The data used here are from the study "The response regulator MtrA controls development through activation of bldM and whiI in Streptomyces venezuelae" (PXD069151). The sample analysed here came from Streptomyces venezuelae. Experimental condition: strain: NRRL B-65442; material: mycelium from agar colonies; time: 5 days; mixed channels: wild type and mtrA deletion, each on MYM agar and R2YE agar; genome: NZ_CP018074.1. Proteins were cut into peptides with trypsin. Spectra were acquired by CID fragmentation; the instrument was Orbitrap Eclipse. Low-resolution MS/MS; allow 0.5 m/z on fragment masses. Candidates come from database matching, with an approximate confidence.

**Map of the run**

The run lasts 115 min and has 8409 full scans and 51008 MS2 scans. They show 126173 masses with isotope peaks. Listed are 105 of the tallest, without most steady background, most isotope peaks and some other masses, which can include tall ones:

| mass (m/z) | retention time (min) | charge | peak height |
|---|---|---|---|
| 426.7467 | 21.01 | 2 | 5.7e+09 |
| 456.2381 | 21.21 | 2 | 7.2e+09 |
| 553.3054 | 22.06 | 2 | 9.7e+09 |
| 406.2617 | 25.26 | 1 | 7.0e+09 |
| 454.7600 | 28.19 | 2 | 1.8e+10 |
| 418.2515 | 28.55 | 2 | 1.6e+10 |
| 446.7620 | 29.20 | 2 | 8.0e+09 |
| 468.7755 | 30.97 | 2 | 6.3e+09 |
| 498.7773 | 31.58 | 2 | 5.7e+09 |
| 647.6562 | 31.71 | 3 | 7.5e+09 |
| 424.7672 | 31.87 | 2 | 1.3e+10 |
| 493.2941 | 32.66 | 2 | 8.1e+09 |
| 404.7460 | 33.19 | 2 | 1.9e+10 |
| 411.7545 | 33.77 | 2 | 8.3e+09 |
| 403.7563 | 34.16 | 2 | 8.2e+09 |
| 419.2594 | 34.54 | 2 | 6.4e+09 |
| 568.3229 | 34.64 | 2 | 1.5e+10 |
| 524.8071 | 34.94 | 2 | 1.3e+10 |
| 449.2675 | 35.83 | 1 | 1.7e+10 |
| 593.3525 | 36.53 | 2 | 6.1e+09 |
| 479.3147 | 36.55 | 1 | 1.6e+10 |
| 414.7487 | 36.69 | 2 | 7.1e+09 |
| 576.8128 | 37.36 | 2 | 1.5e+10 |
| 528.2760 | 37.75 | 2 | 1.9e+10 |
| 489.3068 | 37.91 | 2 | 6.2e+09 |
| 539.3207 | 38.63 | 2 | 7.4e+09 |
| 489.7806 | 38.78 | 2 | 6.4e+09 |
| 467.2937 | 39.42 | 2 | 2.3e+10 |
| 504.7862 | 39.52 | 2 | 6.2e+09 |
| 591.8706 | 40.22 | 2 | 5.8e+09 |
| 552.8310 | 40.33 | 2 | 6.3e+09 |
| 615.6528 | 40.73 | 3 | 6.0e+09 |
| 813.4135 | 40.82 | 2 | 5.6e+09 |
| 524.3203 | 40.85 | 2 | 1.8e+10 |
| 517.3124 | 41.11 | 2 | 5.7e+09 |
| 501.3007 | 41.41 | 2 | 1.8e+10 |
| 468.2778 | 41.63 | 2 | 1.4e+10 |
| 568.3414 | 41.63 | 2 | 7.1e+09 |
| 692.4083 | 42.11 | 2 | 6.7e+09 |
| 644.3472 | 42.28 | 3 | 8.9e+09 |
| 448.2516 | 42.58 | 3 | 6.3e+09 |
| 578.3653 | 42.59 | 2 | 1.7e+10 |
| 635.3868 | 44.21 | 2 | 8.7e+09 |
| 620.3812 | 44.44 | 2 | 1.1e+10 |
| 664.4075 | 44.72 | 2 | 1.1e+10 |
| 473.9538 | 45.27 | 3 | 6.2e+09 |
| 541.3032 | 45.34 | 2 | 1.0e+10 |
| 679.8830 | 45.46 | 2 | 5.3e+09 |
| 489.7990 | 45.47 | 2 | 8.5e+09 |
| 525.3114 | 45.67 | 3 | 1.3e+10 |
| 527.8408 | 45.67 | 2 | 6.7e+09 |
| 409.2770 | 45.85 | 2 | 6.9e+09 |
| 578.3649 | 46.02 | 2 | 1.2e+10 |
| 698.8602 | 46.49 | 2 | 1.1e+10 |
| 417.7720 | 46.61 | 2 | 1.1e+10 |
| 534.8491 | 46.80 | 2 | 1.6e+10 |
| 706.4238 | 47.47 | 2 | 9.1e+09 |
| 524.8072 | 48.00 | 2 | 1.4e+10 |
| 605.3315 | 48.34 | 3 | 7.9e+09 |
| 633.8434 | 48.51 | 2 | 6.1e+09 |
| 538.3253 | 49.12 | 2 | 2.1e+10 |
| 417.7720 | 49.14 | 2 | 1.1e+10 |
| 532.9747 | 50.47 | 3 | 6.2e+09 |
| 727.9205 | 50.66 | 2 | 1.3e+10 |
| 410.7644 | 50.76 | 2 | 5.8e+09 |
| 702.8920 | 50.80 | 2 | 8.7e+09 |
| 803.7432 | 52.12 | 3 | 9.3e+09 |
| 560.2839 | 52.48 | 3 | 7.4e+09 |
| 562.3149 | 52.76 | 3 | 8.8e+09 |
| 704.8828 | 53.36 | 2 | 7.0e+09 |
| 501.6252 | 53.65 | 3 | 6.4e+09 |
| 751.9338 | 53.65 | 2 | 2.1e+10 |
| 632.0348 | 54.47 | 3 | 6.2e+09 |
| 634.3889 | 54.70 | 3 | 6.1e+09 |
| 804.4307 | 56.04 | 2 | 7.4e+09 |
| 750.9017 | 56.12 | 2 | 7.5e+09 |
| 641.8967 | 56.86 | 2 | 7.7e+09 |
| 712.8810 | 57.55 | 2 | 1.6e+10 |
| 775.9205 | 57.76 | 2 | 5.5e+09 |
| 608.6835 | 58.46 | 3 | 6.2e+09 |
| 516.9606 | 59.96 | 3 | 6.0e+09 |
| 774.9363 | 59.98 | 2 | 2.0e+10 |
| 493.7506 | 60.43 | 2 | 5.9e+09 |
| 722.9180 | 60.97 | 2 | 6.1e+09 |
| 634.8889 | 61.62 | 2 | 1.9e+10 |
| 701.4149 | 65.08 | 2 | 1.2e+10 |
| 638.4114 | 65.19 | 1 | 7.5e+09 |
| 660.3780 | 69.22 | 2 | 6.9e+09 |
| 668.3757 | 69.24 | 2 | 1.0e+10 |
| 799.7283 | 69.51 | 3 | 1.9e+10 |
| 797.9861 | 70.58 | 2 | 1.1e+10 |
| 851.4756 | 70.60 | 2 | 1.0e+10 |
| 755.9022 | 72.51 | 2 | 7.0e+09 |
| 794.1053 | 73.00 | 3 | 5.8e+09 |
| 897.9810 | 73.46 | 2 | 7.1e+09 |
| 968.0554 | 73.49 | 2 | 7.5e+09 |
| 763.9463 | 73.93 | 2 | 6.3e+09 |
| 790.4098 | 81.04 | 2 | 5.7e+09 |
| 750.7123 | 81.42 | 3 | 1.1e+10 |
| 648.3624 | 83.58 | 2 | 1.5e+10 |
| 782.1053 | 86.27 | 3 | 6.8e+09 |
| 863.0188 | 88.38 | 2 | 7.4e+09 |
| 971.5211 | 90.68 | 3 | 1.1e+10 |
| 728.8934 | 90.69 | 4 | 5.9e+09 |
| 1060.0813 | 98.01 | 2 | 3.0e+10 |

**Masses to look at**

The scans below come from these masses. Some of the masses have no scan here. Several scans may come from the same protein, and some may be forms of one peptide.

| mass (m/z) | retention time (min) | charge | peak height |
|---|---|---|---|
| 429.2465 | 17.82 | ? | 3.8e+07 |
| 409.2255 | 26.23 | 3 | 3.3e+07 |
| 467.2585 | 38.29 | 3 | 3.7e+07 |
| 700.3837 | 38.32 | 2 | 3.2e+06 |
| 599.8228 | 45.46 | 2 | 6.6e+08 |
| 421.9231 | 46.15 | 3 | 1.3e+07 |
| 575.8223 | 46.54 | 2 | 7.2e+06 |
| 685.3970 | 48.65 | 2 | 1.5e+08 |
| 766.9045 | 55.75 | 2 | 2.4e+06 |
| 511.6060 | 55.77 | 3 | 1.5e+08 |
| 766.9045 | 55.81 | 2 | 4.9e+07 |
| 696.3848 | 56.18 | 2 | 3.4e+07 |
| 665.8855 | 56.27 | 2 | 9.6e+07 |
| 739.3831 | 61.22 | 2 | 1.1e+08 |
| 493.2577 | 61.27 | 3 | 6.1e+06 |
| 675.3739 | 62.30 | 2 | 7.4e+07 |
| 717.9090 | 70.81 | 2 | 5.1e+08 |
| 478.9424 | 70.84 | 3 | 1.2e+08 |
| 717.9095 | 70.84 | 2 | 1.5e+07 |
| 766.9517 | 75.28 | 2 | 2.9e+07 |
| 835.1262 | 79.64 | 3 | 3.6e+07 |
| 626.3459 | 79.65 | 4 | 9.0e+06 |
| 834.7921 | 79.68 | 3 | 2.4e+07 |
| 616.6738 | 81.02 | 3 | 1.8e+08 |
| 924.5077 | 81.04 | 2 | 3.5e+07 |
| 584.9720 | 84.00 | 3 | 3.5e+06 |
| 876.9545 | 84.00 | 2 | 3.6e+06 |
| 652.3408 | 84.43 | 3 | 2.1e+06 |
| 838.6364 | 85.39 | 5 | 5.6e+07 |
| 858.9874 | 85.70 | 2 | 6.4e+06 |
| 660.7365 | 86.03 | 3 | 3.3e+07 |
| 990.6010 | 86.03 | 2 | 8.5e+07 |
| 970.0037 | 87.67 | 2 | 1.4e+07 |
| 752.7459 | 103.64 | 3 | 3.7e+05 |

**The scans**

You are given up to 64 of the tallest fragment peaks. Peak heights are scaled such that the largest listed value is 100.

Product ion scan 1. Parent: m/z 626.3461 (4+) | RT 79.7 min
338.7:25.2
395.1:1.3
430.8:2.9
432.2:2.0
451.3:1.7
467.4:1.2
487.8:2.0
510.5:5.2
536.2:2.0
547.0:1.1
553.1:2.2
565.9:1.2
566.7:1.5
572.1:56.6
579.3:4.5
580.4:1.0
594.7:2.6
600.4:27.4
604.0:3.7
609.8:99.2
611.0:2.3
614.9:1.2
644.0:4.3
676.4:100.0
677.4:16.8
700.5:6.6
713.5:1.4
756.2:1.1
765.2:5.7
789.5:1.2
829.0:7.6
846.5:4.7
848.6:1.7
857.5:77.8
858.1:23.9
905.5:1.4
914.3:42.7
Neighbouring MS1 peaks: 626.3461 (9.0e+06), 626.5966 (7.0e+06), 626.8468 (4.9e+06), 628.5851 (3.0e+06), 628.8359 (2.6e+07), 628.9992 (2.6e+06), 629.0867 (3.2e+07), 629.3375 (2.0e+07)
Fragment ions: {"y3+": 432.2, "y4+": 579.3, "y5+": 676.4, "y5++": 338.7, "y7+": 846.5, "b5++": 430.8, "b9++": 644.0, "b10++": 700.5, "b12++": 829.0, "b13++": 857.5, "b14++": 914.3, "y4+ isotope": 580.4, "y5+ isotope": 677.4}
Call: [+304.2071]-TANRIPLSELEQGIPFEQR [almost certain, 99%]

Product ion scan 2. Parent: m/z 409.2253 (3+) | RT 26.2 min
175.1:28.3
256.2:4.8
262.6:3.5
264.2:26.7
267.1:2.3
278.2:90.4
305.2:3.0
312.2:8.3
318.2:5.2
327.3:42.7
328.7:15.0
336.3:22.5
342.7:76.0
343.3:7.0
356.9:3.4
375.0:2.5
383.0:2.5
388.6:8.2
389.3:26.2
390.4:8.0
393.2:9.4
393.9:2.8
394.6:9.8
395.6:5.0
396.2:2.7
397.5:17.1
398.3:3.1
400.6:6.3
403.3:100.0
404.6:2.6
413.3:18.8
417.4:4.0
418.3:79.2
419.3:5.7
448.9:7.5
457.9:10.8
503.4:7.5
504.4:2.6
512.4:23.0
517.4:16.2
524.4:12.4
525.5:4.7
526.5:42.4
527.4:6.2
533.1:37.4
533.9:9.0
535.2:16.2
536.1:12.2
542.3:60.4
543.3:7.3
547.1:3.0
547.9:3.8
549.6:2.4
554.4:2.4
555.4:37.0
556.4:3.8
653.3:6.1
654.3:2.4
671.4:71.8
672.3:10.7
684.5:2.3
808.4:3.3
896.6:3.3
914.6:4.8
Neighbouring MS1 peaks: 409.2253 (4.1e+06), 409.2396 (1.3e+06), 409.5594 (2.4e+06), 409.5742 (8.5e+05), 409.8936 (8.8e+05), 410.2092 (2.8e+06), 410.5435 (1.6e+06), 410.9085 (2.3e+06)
Fragment ions: {"y1+": 175.1, "y2+": 312.2, "y3+": 413.3, "y4+": 542.3, "y5+": 671.4, "y5++": 336.3, "y6+": 808.4, "b1+": 418.3, "b2+": 555.4, "b2++": 278.2, "b3+": 684.5, "b3++": 342.7, "b5+": 914.6, "b5++": 457.9, "b6++": 526.5, "y5-H2O+": 653.3, "y5-H2O++": 327.3, "b5-H2O+": 896.6, "b6-H2O++": 517.4, "prec-H2O+++": 403.3, "b1+ isotope": 419.3, "y4+ isotope": 543.3, "b2+ isotope": 556.4, "y5+ isotope": 672.3}
Call: [+304.2071]-LHEETHR [almost certain, 99%]

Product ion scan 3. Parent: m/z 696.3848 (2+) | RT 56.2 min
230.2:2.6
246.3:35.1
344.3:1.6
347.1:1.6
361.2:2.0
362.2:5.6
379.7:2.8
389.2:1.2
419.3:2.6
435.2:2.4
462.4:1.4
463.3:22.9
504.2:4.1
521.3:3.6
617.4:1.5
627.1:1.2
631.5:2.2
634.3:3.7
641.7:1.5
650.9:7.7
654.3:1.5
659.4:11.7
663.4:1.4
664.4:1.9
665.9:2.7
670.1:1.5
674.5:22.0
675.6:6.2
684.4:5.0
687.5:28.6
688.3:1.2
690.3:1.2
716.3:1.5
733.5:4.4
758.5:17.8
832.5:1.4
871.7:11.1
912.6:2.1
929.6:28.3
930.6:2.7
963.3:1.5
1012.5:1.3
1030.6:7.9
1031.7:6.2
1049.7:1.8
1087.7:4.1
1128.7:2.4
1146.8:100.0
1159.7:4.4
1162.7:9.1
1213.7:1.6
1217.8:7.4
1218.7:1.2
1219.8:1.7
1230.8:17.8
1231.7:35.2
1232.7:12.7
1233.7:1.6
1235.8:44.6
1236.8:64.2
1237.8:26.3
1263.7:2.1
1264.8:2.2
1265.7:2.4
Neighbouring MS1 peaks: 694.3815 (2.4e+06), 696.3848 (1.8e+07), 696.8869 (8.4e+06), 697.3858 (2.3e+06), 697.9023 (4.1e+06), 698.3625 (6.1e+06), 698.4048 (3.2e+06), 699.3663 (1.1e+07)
Fragment ions: {"y2+": 246.3, "y4+": 521.3, "y5+": 634.3, "y6+": 733.5, "y8+": 929.6, "y9+": 1030.6, "b1+": 362.2, "b2+": 463.3, "b4+": 659.4, "b5+": 758.5, "b6+": 871.7, "b7+": 1031.7, "b8+": 1146.8, "b9+": 1217.8, "y4-NH3+": 504.2, "y8-NH3+": 912.6, "b8-H2O+": 1128.7, "a4+": 631.5, "prec-H2O++": 687.5, "y8+ isotope": 930.6, "b9+ isotope": 1218.7}
Call: [+304.2071]-GTPVVLC[+57.0215]DAR [almost certain, 99%]

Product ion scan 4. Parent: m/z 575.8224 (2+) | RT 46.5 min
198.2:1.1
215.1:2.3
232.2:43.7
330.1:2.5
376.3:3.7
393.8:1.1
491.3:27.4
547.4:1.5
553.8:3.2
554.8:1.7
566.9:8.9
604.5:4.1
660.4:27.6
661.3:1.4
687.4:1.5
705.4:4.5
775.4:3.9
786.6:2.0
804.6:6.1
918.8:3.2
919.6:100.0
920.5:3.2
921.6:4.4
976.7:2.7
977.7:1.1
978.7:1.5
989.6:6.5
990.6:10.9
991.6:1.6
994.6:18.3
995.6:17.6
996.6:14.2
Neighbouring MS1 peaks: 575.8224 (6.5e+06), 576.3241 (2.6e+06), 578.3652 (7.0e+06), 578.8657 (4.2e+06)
Fragment ions: {"y2+": 232.2, "y6+": 660.4, "y7+": 775.4, "b1+": 376.3, "b2+": 491.3, "b3+": 604.5, "b4+": 705.4, "b5+": 804.6, "b6+": 919.6, "b7+": 976.7, "y2-NH3+": 215.1, "y3-NH3+": 330.1, "b4-H2O+": 687.4, "b5-H2O+": 786.6, "prec-H2O++": 566.9, "y6+ isotope": 661.3, "b6+ isotope": 920.5, "b7+ isotope": 977.7}
Call: [+304.2071]-ADITVDGR [almost certain, 98%]

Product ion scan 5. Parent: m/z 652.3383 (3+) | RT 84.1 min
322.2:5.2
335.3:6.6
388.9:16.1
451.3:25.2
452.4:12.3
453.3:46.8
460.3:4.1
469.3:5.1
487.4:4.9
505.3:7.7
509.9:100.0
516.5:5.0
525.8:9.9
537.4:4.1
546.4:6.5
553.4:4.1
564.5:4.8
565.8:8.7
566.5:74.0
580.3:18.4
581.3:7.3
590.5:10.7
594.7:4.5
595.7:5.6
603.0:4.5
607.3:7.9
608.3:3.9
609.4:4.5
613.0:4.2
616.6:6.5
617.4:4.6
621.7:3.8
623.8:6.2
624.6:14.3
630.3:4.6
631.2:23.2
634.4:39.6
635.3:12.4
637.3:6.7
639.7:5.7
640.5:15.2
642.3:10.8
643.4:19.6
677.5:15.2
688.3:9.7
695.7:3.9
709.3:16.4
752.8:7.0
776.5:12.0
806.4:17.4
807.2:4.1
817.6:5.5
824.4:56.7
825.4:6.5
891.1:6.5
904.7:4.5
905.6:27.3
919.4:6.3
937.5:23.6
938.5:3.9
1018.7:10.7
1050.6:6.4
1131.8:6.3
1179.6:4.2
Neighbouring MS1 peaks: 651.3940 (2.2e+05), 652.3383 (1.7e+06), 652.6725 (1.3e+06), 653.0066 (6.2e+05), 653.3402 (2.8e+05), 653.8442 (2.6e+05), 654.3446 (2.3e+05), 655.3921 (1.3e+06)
Fragment ions: {"y2+": 322.2, "y3+": 451.3, "y4+": 580.3, "y5+": 709.3, "y6+": 824.4, "y7+": 937.5, "y7++": 469.3, "y8+": 1050.6, "y8++": 525.8, "y9+": 1179.6, "y9++": 590.5, "b3+": 564.5, "b4+": 677.5, "b5+": 776.5, "b5++": 388.9, "b6+": 905.6, "b6++": 453.3, "b7+": 1018.7, "b7++": 509.9, "b8+": 1131.8, "b8++": 566.5, "b12++": 817.6, "b13++": 891.1, "y6-H2O+": 806.4, "b3-H2O+": 546.4, "y6-H2O+ isotope": 807.2, "y6+ isotope": 825.4, "y7+ isotope": 938.5}
Call: [+304.2071]-TTGLVELLDEEEM[+15.9949]R [almost certain, 99%]

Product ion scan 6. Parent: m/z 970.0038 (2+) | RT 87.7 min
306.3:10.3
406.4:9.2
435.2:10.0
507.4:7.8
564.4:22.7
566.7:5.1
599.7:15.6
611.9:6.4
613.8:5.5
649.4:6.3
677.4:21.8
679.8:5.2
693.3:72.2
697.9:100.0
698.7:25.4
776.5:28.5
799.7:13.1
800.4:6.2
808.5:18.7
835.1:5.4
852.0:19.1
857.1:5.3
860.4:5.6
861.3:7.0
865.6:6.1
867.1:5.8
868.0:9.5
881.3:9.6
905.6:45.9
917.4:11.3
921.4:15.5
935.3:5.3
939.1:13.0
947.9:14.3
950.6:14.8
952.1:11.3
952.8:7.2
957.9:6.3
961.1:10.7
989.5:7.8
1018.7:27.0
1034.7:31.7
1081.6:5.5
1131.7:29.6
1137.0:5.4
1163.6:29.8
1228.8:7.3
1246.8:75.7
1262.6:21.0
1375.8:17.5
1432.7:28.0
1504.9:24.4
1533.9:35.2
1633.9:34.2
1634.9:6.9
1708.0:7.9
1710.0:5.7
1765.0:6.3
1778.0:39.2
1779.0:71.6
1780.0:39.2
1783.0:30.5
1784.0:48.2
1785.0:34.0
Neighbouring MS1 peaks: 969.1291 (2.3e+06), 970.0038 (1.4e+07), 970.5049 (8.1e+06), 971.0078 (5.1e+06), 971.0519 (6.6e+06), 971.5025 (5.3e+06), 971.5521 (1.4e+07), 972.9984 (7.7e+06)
Against scan 5, this peptide measures about 16.00 Da lighter. The peaks in common include scan 5's b4+, b5+, b6+, b7+ and b8+. Shifted by that mass: scan 5's y2+ to 306.3, y3+ to 435.2, y5+ to 693.3, y6+ to 808.5, y7+ to 921.4.
Fragment ions: {"y2+": 306.3, "y3+": 435.2, "y5+": 693.3, "y6+": 808.5, "y7+": 921.4, "y8+": 1034.7, "y9+": 1163.6, "y10+": 1262.6, "y12+": 1432.7, "y13+": 1533.9, "b1+": 406.4, "b2+": 507.4, "b4+": 677.4, "b5+": 776.5, "b6+": 905.6, "b7+": 1018.7, "b8+": 1131.7, "b9+": 1246.8, "b11+": 1504.9, "b12+": 1633.9, "b13+": 1765.0, "b9-H2O+": 1228.8, "a4+": 649.4, "b3+ or y4+": 564.4, "b10+ or y11+": 1375.8, "prec-H2O++": 961.1, "b12+ isotope": 1634.9}
Call: [+304.2071]-TTGLVELLDEEEMR [almost certain, 99%]

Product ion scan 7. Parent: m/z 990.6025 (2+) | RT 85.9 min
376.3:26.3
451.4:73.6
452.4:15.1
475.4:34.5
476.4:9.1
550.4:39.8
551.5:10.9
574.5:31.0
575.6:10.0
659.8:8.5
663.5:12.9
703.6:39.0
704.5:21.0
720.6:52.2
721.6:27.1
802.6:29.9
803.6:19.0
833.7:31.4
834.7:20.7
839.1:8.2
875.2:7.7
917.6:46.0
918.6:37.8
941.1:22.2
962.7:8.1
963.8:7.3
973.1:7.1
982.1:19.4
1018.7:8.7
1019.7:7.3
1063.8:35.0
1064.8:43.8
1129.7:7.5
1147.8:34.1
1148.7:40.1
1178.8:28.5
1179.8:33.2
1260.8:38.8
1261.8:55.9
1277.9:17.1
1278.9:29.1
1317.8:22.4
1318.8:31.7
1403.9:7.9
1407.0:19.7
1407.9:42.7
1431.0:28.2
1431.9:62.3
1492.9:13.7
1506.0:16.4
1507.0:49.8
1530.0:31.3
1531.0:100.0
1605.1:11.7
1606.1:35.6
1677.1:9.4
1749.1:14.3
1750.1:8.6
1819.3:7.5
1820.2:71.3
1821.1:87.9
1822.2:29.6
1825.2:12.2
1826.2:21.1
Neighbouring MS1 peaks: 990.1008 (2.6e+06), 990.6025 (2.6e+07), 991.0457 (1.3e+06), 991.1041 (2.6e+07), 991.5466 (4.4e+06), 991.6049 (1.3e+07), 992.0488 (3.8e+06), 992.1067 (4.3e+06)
Fragment ions: {"y1+": 451.4, "y2+": 550.4, "y3+": 663.5, "y4+": 720.6, "y5+": 833.7, "y6+": 962.7, "y7+": 1063.8, "y8+": 1178.8, "y9+": 1277.9, "y10+": 1407.0, "y11+": 1506.0, "y12+": 1605.1, "b1+": 376.3, "b2+": 475.4, "b3+": 574.5, "b4+": 703.6, "b5+": 802.6, "b6+": 917.6, "b7+": 1018.7, "b8+": 1147.8, "b9+": 1260.8, "b10+": 1317.8, "b11+": 1431.0, "b12+": 1530.0, "b8-H2O+": 1129.7, "y1+ isotope": 452.4, "b2+ isotope": 476.4, "y2+ isotope": 551.5, "b3+ isotope": 575.6, "b4+ isotope": 704.5, "y4+ isotope": 721.6, "b5+ isotope": 803.6, "y5+ isotope": 834.7}
Call: [+304.2071]-AVVEVDTELGLVK[+304.2071] [highly likely, 90%]

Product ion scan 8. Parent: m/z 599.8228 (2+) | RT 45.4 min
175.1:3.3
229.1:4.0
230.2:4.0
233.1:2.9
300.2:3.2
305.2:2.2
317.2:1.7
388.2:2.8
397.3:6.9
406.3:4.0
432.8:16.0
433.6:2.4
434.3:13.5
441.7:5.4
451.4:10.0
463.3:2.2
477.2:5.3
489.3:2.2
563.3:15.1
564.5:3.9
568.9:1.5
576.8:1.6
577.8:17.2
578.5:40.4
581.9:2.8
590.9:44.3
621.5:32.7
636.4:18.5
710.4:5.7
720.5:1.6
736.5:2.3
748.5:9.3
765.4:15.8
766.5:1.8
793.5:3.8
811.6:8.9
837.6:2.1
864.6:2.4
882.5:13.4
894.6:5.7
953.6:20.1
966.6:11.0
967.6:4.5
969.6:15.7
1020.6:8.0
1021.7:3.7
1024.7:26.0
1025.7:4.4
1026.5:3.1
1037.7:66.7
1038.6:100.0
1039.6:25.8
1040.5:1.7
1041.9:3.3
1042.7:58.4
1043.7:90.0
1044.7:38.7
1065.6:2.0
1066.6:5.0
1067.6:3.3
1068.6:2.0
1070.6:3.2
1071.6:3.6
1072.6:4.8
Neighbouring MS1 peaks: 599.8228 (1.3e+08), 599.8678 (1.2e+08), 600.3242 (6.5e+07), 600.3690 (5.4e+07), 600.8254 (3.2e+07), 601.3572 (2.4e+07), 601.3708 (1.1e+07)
Fragment ions: {"y1+": 175.1, "y3+": 317.2, "y4+": 388.2, "y5+": 489.3, "y6+": 636.4, "y7+": 765.4, "b1+": 434.3, "b2+": 563.3, "b3+": 710.4, "b4+": 811.6, "b5+": 882.5, "b6+": 953.6, "b7+": 1024.7, "y2-NH3+": 229.1, "y3-NH3+": 300.2, "y7-NH3+": 748.5, "b4-H2O+": 793.5, "b5-H2O+": 864.6, "a1+": 406.3, "prec-H2O++": 590.9, "b2+ isotope": 564.5, "y7+ isotope": 766.5, "b7+ isotope": 1025.7}
Call: [+304.2071]-EEFTAAAR [almost certain, 99%]

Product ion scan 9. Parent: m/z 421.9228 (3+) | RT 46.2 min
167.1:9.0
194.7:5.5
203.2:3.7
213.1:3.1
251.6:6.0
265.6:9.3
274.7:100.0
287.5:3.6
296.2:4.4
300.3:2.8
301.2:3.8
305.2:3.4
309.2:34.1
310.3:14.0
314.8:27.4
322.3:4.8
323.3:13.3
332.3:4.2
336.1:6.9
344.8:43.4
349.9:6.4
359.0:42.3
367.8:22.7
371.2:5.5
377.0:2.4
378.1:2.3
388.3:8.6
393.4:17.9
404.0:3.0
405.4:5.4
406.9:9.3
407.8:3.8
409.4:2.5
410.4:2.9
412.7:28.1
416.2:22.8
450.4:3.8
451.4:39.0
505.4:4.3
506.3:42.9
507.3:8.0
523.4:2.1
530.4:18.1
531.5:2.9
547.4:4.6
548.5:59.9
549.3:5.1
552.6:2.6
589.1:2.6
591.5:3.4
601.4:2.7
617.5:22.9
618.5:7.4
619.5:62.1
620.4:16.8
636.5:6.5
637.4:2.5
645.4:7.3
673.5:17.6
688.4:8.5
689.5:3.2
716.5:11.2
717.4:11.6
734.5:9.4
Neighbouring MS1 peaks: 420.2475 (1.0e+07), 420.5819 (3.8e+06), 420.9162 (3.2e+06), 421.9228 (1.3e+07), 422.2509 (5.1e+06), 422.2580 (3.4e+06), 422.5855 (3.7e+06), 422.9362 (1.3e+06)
Fragment ions: {"y1+": 451.4, "y2+": 548.5, "y3+": 645.4, "y3++": 323.3, "b4+": 619.5, "b4-H2O+": 601.4, "y2++ or b3++": 274.7, "y4++ or b5++": 359.0, "y2-H2O+ or b3-H2O+": 530.4, "y4+ or b5+": 716.5, "prec-H2O+++": 416.2, "y2+ isotope": 549.3, "b4+ isotope": 620.4}
Call: [+304.2071]-DGAAPPK[+304.2071] [highly likely, 95%]

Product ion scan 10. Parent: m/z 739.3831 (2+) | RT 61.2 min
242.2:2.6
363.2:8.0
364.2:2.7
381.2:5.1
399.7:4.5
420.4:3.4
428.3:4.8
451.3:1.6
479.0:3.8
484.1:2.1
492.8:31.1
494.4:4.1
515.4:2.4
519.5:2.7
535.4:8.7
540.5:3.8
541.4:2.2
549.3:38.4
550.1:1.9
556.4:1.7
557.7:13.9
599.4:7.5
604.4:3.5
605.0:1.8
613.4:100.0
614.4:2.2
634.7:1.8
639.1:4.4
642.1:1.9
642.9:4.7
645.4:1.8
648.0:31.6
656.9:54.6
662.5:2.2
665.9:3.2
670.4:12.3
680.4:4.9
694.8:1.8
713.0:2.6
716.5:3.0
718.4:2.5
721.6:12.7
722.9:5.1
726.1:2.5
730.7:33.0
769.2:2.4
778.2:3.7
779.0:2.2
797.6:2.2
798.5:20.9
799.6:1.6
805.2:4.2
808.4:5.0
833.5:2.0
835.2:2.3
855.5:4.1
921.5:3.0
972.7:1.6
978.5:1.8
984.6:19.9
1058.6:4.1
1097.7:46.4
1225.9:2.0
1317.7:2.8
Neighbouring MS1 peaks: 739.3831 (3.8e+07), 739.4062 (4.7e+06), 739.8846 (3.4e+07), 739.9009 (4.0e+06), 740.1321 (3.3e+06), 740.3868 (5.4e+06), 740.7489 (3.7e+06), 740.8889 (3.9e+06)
Fragment ions: {"y3+": 381.2, "y4+": 494.4, "y6+": 680.4, "y7+": 808.4, "y8+": 921.5, "y9+": 1058.6, "b1+": 420.4, "b3+": 670.4, "b4+": 798.5, "b5+": 855.5, "b6+": 984.6, "b6++": 492.8, "b7+": 1097.7, "b7++": 549.3, "b8++": 613.4, "b9++": 656.9, "y3-H2O+": 363.2, "y6-H2O+": 662.5, "b9-H2O++": 648.0, "prec-H2O++": 730.7, "b4+ isotope": 799.6}
Call: [+304.2071]-DHLQGEIQSF [almost certain, 99%]

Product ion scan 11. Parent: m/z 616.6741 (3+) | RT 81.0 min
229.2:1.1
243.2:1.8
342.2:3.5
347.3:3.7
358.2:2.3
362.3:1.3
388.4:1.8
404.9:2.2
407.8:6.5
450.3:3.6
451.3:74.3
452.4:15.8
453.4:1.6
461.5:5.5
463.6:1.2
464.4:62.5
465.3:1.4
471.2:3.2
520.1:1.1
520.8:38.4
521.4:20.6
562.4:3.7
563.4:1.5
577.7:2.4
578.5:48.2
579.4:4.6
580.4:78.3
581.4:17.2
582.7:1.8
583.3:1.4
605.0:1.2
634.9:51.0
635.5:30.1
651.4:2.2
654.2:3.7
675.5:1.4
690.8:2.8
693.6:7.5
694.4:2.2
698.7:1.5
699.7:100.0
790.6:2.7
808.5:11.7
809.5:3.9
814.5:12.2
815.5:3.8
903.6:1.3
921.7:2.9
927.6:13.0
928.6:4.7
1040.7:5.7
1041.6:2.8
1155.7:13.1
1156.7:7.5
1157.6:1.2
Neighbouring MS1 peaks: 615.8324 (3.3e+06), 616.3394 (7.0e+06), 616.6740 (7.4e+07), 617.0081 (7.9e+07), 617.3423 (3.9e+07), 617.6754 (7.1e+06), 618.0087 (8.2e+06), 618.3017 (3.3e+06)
Fragment ions: {"y1+": 451.3, "y2+": 580.4, "y3+": 693.6, "y3++": 347.3, "y4+": 808.5, "y4++": 404.9, "y5+": 921.7, "y5++": 461.5, "b3+": 651.4, "b4+": 814.5, "b5+": 927.6, "b5++": 464.4, "b6+": 1040.7, "b6++": 520.8, "b7+": 1155.7, "b7++": 578.5, "b8++": 634.9, "b9++": 699.7, "y2-H2O+": 562.4, "y4-H2O+": 790.6, "y1+ isotope": 452.4, "y2-H2O+ isotope": 563.4, "y2+ isotope": 581.4, "y3+ isotope": 694.4, "y4+ isotope": 809.5, "b4+ isotope": 815.5, "b5+ isotope": 928.6, "b6+ isotope": 1041.6, "b7+ isotope": 1156.7}
Call: [+304.2071]-DAC[+57.0215]YILDLEK[+304.2071] [almost certain, 99%]

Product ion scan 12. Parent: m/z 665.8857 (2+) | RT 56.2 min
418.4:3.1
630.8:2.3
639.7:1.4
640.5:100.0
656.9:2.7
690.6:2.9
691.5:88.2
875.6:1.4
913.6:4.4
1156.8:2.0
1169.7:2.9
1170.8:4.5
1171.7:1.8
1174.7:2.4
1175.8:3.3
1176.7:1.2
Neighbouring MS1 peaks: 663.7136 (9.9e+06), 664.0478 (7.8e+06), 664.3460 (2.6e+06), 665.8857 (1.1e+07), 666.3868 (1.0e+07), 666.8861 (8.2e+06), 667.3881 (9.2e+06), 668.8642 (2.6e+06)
Fragment ions: {"y6+": 640.5, "y9+": 913.6, "b1+": 418.4, "b4+": 691.5, "b6+": 875.6, "b9+": 1156.8, "prec-H2O++": 656.9}
Call: [+304.2071]-LGTDPSPALR [highly likely, 90%]

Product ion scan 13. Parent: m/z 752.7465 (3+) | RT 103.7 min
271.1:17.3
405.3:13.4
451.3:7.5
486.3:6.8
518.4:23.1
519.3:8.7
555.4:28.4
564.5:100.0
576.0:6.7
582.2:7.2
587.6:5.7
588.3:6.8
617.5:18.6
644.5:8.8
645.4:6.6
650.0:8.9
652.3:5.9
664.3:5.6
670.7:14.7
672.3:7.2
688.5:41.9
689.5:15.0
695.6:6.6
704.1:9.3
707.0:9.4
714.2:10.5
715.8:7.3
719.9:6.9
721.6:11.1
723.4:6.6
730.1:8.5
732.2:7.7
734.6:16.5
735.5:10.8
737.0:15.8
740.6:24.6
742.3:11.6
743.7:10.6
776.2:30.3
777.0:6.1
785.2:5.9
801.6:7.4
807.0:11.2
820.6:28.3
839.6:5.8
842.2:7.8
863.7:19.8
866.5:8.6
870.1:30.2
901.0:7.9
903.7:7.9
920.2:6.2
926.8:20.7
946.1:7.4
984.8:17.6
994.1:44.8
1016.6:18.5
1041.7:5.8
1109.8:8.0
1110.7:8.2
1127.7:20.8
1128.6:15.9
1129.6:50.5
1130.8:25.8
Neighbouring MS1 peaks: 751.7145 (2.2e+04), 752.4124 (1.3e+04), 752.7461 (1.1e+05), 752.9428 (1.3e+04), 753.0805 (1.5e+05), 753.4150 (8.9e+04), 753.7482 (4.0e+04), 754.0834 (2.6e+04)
Fragment ions: {"y3+": 405.3, "y4+": 518.4, "y5+": 617.5, "y6+": 688.5, "y7+": 801.6, "y10+": 1127.7, "y10++": 564.5, "y13++": 714.2, "y15++": 807.0, "y16++": 863.7, "y17++": 920.2, "b3+": 271.1, "b6+": 644.5, "b10+": 1016.6, "b11+": 1129.6, "b15++": 785.2, "b16++": 820.6, "b17++": 870.1, "b18++": 926.8, "b20++": 1041.7, "y10-H2O+": 1109.8, "y10-NH3+": 1110.7, "y10-H2O++": 555.4, "y14-H2O++": 740.6, "y18-H2O++": 984.8, "b15-H2O++": 776.2, "y4+ isotope": 519.3, "y6+ isotope": 689.5, "y10+ isotope": 1128.6, "b11+ isotope": 1130.8}
Call: NGVFLIDADALPQTIAVIETR [almost certain, 99%]

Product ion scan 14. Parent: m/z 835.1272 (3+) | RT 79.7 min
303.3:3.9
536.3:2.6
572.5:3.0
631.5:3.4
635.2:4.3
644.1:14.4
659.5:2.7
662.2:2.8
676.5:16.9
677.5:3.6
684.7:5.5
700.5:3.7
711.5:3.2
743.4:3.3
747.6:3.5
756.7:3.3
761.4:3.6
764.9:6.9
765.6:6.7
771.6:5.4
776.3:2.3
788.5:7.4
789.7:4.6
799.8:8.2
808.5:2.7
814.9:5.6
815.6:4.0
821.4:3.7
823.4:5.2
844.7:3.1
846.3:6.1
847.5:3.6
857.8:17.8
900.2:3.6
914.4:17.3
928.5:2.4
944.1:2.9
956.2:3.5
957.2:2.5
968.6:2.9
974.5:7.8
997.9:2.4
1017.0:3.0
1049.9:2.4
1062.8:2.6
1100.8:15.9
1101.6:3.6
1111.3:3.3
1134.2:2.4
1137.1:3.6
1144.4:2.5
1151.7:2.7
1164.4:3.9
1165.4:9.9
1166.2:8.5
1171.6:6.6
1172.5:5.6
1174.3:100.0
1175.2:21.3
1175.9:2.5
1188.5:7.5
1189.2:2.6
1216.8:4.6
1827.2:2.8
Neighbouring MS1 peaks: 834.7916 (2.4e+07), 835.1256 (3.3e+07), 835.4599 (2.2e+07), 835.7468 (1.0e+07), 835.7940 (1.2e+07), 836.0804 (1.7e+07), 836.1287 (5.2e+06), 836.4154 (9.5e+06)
Fragment ions: {"y2+": 303.3, "y5+": 676.5, "y8+": 974.5, "y10+": 1216.8, "b4+": 747.6, "b9++": 644.1, "b10++": 700.5, "b13++": 857.8, "b14+": 1827.2, "b14++": 914.4, "b17++": 1100.8, "y5-NH3+": 659.5, "y6-H2O+": 771.6, "y5+ isotope": 677.5}
Call: [+304.2071]-TANRIPLSELEQGIPFEQR picked at isotope +1 [almost certain, 98%]

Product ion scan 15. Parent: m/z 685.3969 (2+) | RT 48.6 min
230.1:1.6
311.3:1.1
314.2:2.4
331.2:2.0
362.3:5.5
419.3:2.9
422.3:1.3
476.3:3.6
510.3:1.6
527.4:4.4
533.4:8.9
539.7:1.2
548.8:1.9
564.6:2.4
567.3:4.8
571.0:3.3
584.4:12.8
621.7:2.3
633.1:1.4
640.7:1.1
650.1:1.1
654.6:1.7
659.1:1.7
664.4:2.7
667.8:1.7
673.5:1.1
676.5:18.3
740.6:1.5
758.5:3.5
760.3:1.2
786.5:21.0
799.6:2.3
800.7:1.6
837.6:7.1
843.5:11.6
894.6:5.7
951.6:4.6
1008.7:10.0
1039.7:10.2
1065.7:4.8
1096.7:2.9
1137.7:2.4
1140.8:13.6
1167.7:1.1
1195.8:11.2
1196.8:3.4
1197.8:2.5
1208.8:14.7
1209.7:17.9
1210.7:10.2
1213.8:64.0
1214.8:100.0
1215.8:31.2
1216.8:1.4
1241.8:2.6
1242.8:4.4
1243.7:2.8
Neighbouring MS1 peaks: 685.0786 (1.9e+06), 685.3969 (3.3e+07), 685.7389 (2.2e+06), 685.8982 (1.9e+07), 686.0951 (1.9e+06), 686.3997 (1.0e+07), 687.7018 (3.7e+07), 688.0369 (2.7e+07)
Fragment ions: {"y5+": 527.4, "y6+": 584.4, "y9+": 837.6, "y10+": 894.6, "y11+": 951.6, "y12+": 1008.7, "b1+": 362.3, "b2+": 419.3, "b3+": 476.3, "b4+": 533.4, "b7+": 786.5, "b8+": 843.5, "b10+": 1039.7, "b11+": 1096.7, "b12+": 1195.8, "y3-NH3+": 314.2, "y6-NH3+": 567.3, "a7+": 758.5, "prec-H2O++": 676.5, "b12+ isotope": 1196.8}
Call: [+304.2071]-GGGGPGVGPVGVR [almost certain, 99%]

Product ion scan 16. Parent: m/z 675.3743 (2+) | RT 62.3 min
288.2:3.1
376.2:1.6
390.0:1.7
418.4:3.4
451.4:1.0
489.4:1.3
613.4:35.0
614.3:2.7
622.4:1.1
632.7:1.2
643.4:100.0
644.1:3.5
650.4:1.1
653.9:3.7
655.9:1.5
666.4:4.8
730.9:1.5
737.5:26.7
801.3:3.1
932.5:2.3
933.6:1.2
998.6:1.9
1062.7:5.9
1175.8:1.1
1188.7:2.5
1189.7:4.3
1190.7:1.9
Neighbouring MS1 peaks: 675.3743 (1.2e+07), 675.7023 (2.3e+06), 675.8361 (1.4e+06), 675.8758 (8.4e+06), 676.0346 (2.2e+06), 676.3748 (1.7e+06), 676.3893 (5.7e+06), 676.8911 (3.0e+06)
Fragment ions: {"y2+": 288.2, "y5+": 613.4, "y8+": 932.5, "b1+": 418.4, "b3+": 622.4, "b4+": 737.5, "b7+": 1062.7, "prec-H2O++": 666.4, "y5+ isotope": 614.3}
Call: [+304.2071]-LGM[+15.9949]DPVELR [almost certain, 99%]

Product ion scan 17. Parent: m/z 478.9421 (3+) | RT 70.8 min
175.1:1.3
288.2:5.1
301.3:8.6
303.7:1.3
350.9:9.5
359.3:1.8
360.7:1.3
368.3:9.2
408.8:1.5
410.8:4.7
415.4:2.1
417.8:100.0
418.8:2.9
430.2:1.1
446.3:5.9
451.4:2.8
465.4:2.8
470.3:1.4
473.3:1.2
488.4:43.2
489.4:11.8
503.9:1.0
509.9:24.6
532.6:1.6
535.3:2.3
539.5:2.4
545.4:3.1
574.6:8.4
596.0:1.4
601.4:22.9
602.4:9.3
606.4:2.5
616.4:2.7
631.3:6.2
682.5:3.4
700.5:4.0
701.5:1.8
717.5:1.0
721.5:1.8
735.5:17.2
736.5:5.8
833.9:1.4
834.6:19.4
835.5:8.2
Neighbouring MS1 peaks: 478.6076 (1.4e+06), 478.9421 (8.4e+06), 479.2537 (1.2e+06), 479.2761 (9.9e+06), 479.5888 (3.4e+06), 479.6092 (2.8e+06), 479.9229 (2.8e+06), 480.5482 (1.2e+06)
Fragment ions: {"y2+": 288.2, "y4+": 488.4, "y5+": 601.4, "y5++": 301.3, "y6+": 700.5, "y6++": 350.9, "y7++": 415.4, "b2+": 535.3, "b3+": 606.4, "b4+": 735.5, "b4++": 368.3, "b5+": 834.6, "b5++": 417.8, "b7++": 509.9, "b8++": 574.6, "y6-H2O+": 682.5, "b6-H2O++": 465.4, "y4+ isotope": 489.4, "y5+ isotope": 602.4, "y6+ isotope": 701.5, "b4+ isotope": 736.5, "b5+ isotope": 835.5}
Call: [+304.2071]-TEAEVLAELR [almost certain, 99%]

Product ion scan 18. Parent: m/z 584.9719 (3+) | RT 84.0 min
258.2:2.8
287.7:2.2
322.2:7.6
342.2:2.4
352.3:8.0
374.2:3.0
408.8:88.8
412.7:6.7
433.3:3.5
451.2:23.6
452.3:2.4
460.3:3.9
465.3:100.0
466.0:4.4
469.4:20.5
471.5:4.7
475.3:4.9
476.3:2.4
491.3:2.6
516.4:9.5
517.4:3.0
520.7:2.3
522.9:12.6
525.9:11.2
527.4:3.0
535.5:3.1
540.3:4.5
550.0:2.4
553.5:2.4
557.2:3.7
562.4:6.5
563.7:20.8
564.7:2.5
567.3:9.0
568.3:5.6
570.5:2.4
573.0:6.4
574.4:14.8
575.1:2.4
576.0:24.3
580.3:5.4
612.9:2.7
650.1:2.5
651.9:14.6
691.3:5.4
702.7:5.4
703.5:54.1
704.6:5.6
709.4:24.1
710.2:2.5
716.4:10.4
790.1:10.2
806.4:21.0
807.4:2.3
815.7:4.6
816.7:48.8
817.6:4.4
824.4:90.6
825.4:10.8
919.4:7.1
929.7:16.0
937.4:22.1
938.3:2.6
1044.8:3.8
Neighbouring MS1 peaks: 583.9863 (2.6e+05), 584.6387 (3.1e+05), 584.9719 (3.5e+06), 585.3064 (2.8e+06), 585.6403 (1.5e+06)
Against scan 5, the neutral mass is about 202.10 Da lighter. Recurring here: that scan's y2+, y3+, y4+, y5+, y6+, y7+, y7++ and y8++. Moved by the same mass, divided by the ion's charge: that scan's b4+ to 475.3 (b2+ here), b5+ to 574.4 (b3+ here), b6+ to 703.5 (b4+ here), b7+ to 816.7 (b5+ here), b7++ to 408.8 (b5++ here).
Fragment ions: {"y2+": 322.2, "y3+": 451.2, "y4+": 580.3, "y5+": 709.4, "y6+": 824.4, "y6++": 412.7, "y7+": 937.4, "y7++": 469.4, "y8++": 525.9, "b2+": 475.3, "b3+": 574.4, "b4+": 703.5, "b5+": 816.7, "b5++": 408.8, "b6+": 929.7, "b6++": 465.3, "b7+": 1044.8, "b7++": 522.9, "b9++": 651.9, "b10++": 716.4, "b11++": 790.1, "y3-H2O+": 433.3, "y5-H2O+": 691.3, "y7-H2O+": 919.4, "y3+ isotope": 452.3, "b4+ isotope": 704.6, "y5+ isotope": 710.2, "b5+ isotope": 817.6, "y6+ isotope": 825.4, "y7+ isotope": 938.3}
Call: [+304.2071]-GLVELLDEEEM[+15.9949]R [almost certain, 99%]

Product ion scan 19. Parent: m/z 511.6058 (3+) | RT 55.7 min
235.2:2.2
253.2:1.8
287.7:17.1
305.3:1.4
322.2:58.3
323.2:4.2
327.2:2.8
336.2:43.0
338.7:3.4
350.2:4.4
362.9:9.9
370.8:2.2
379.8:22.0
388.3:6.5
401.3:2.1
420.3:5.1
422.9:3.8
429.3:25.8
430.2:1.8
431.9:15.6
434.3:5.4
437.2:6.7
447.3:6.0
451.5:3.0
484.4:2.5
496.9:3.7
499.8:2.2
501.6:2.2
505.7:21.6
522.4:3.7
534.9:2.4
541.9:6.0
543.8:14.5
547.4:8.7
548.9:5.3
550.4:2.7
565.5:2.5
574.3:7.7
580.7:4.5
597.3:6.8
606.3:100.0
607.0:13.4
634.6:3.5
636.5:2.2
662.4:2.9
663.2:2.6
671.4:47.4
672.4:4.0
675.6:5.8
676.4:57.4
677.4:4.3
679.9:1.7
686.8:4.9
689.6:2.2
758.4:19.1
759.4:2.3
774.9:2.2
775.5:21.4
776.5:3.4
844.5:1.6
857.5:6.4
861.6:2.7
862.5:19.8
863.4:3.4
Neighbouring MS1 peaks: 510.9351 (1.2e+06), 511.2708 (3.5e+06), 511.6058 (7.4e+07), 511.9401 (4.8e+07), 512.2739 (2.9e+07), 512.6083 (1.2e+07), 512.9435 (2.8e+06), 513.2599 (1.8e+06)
Fragment ions: {"y2+": 322.2, "y3+": 437.2, "y4+": 574.3, "y4++": 287.7, "y5+": 671.4, "y5++": 336.2, "y6+": 758.4, "y6++": 379.8, "y7+": 857.5, "y7++": 429.3, "y9++": 550.4, "b1+": 434.3, "b2+": 547.4, "b3+": 676.4, "b4+": 775.5, "b5+": 862.5, "b5++": 431.9, "b7++": 548.9, "b8++": 606.3, "prec-H2O+++": 505.7, "y5+ isotope": 672.4, "b3+ isotope": 677.4, "y6+ isotope": 759.4, "b4+ isotope": 776.5, "b5+ isotope": 863.4}
Call: [+304.2071]-ELEVSPHDFR [almost certain, 99%]

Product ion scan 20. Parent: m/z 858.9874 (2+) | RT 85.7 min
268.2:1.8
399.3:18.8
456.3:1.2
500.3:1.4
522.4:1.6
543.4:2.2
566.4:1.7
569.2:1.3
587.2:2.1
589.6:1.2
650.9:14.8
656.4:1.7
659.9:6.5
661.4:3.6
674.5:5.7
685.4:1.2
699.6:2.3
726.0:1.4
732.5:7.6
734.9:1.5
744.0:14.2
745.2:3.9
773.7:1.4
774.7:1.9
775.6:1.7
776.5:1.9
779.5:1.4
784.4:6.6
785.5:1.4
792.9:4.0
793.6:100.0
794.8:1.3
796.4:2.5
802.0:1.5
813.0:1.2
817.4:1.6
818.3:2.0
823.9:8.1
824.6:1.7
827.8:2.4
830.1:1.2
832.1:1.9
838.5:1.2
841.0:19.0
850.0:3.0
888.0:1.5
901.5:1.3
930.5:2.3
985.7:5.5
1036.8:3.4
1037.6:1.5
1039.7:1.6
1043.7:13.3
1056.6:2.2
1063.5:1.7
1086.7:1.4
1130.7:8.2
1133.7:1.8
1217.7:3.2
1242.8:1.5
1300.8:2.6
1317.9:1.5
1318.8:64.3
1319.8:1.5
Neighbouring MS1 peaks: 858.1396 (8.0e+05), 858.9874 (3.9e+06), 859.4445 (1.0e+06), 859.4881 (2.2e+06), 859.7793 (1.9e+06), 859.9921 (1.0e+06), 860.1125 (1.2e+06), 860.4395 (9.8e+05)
Fragment ions: {"y4+": 399.3, "y7+": 674.5, "y10+": 985.7, "y11+": 1056.6, "b4+": 661.4, "b5+": 732.5, "b7+": 930.5, "b8+": 1043.7, "b9+": 1130.7, "b10+": 1217.7, "b11+": 1318.8, "b11-H2O+": 1300.8, "prec-H2O++": 850.0, "b11+ isotope": 1319.8}
Call: [+304.2071]-GLGEAPTLSSTPAVL [about even, 50%]; alternatively [+304.2071]-GIGEAPTLSSTPAVL [about even, 50%]
I/L variants: identical fragment masses.

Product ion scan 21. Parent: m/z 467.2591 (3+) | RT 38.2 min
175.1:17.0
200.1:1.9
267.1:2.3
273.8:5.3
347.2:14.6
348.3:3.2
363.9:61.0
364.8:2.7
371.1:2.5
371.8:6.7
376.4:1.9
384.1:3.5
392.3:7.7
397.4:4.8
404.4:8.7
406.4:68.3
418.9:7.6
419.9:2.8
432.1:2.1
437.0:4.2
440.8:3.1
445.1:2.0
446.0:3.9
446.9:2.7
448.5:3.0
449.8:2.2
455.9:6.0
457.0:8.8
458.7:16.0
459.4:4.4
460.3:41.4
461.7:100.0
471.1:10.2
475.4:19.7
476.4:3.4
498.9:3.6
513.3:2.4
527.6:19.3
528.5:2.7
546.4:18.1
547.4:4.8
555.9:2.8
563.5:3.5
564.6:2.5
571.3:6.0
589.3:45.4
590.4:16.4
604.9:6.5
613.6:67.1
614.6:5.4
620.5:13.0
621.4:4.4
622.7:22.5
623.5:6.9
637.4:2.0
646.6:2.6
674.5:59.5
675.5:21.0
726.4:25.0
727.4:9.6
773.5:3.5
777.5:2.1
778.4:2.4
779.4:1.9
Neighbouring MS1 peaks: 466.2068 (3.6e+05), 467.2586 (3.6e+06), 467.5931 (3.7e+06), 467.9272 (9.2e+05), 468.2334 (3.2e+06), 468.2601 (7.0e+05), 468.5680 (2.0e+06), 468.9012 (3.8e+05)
Fragment ions: {"y1+": 175.1, "y3+": 347.2, "y4+": 460.3, "y5+": 589.3, "y6+": 726.4, "y6++": 363.9, "y9++": 498.9, "b1+": 404.4, "b2+": 475.4, "b3+": 546.4, "b4+": 674.5, "b5++": 406.4, "b6++": 471.1, "b7++": 527.6, "b8++": 555.9, "b9++": 613.6, "a1+": 376.4, "prec-H2O+++": 461.7, "b2+ isotope": 476.4, "b3+ isotope": 547.4, "y5+ isotope": 590.4, "b4+ isotope": 675.5, "y6+ isotope": 727.4}
Call: [+304.2071]-VAAQHELGDR [almost certain, 99%]

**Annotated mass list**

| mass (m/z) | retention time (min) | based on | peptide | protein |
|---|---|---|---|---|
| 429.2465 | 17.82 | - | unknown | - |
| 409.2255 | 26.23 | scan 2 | [+304.2071]-LHEETHR | Coenzyme F420 biosynthesis-associated protein (A0A5P2AT44) |
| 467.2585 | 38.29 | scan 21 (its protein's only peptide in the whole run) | [+304.2071]-VAAQHELGDR | lon (rests on one peptide) |
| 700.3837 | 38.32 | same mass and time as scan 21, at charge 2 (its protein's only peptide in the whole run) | [+304.2071]-VAAQHELGDR | lon (rests on one peptide) |
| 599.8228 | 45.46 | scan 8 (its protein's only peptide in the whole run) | [+304.2071]-EEFTAAAR | HTH luxR-type domain-containing protein (A0A5P2CPR4) (rests on one peptide) |
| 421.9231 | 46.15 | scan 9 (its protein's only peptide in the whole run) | [+304.2071]-DGAAPPK[+304.2071] | exo-alpha-sialidase (A0A5P2CRA8) (rests on one peptide) |
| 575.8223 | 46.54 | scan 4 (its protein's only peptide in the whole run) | [+304.2071]-ADITVDGR | Uncharacterized protein (A0A5P2B4M9) (rests on one peptide) |
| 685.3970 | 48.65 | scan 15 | [+304.2071]-GGGGPGVGPVGVR | gcvP |
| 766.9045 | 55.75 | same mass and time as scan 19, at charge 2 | [+304.2071]-ELEVSPHDFR | Coenzyme F420 biosynthesis-associated protein (A0A5P2AT44) |
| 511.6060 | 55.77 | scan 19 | [+304.2071]-ELEVSPHDFR | Coenzyme F420 biosynthesis-associated protein (A0A5P2AT44) |
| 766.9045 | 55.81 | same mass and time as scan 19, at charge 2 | [+304.2071]-ELEVSPHDFR | Coenzyme F420 biosynthesis-associated protein (A0A5P2AT44) |
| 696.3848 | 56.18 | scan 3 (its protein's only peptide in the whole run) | [+304.2071]-GTPVVLC[+57.0215]DAR | ATP-binding protein (A0A5P2DEH9) (rests on one peptide) |
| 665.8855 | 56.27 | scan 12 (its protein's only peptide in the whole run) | [+304.2071]-LGTDPSPALR | AfsR family transcriptional regulator (A0A5P2B089) (rests on one peptide) |
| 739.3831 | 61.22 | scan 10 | [+304.2071]-DHLQGEIQSF | Coenzyme F420 biosynthesis-associated protein (A0A5P2AT44) |
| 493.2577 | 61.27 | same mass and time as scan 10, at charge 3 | [+304.2071]-DHLQGEIQSF | Coenzyme F420 biosynthesis-associated protein (A0A5P2AT44) |
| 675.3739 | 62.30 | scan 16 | [+304.2071]-LGM[+15.9949]DPVELR | pucD |
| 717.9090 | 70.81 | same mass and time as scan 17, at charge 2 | [+304.2071]-TEAEVLAELR | gcvP |
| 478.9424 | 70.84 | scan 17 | [+304.2071]-TEAEVLAELR | gcvP |
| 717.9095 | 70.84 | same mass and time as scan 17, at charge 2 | [+304.2071]-TEAEVLAELR | gcvP |
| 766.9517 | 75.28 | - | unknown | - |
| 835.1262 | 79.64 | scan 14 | [+304.2071]-TANRIPLSELEQGIPFEQR picked at isotope +1 | gcvP |
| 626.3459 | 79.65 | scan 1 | [+304.2071]-TANRIPLSELEQGIPFEQR | gcvP |
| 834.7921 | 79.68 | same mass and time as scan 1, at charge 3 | [+304.2071]-TANRIPLSELEQGIPFEQR | gcvP |
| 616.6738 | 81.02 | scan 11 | [+304.2071]-DAC[+57.0215]YILDLEK[+304.2071] | Peptidase M48 (A0A5P2AX64) |
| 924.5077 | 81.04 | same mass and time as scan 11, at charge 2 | [+304.2071]-DAC[+57.0215]YILDLEK[+304.2071] | Peptidase M48 (A0A5P2AX64) |
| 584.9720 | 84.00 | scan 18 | [+304.2071]-GLVELLDEEEM[+15.9949]R | Peptidase M48 (A0A5P2AX64) |
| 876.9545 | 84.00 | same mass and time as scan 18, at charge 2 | [+304.2071]-GLVELLDEEEM[+15.9949]R | Peptidase M48 (A0A5P2AX64) |
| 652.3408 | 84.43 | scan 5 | [+304.2071]-TTGLVELLDEEEM[+15.9949]R | Peptidase M48 (A0A5P2AX64) |
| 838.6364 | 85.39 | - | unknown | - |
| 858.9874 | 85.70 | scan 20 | [+304.2071]-GLGEAPTLSSTPAVL (I or L uncertain) | pucD |
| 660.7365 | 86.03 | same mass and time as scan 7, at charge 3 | [+304.2071]-AVVEVDTELGLVK[+304.2071] | pucD |
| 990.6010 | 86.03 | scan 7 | [+304.2071]-AVVEVDTELGLVK[+304.2071] | pucD |
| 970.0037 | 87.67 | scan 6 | [+304.2071]-TTGLVELLDEEEMR | Peptidase M48 (A0A5P2AX64) |
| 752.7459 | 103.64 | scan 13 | NGVFLIDADALPQTIAVIETR | gcvP |

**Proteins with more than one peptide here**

- Scans 1, 13, 14, 15 and 17: 4 peptides of Glycine dehydrogenase (decarboxylating) (gcvP, A0A5P2B388). These scans cover residues 2-20, 66-75, 172-192 and 716-728 of its 961 residues.
- Scans 2, 10 and 19: 3 peptides of Coenzyme F420 biosynthesis-associated protein (DEJ46_22085, A0A5P2AT44). These scans cover residues 173-182, 187-193 and 204-213 of its 379 residues.
- Scans 5, 6, 11 and 18: 3 peptides of Peptidase M48 (DEJ46_26600, A0A5P2AX64). These scans cover residues 84-93 and 120-133 of its 373 residues.
- Scans 7, 16 and 20: 3 peptides of Xanthine dehydrogenase subunit D (pucD, A0A5P2AMD3). These scans cover residues 397-405, 659-671 and 756-770 of its 795 residues.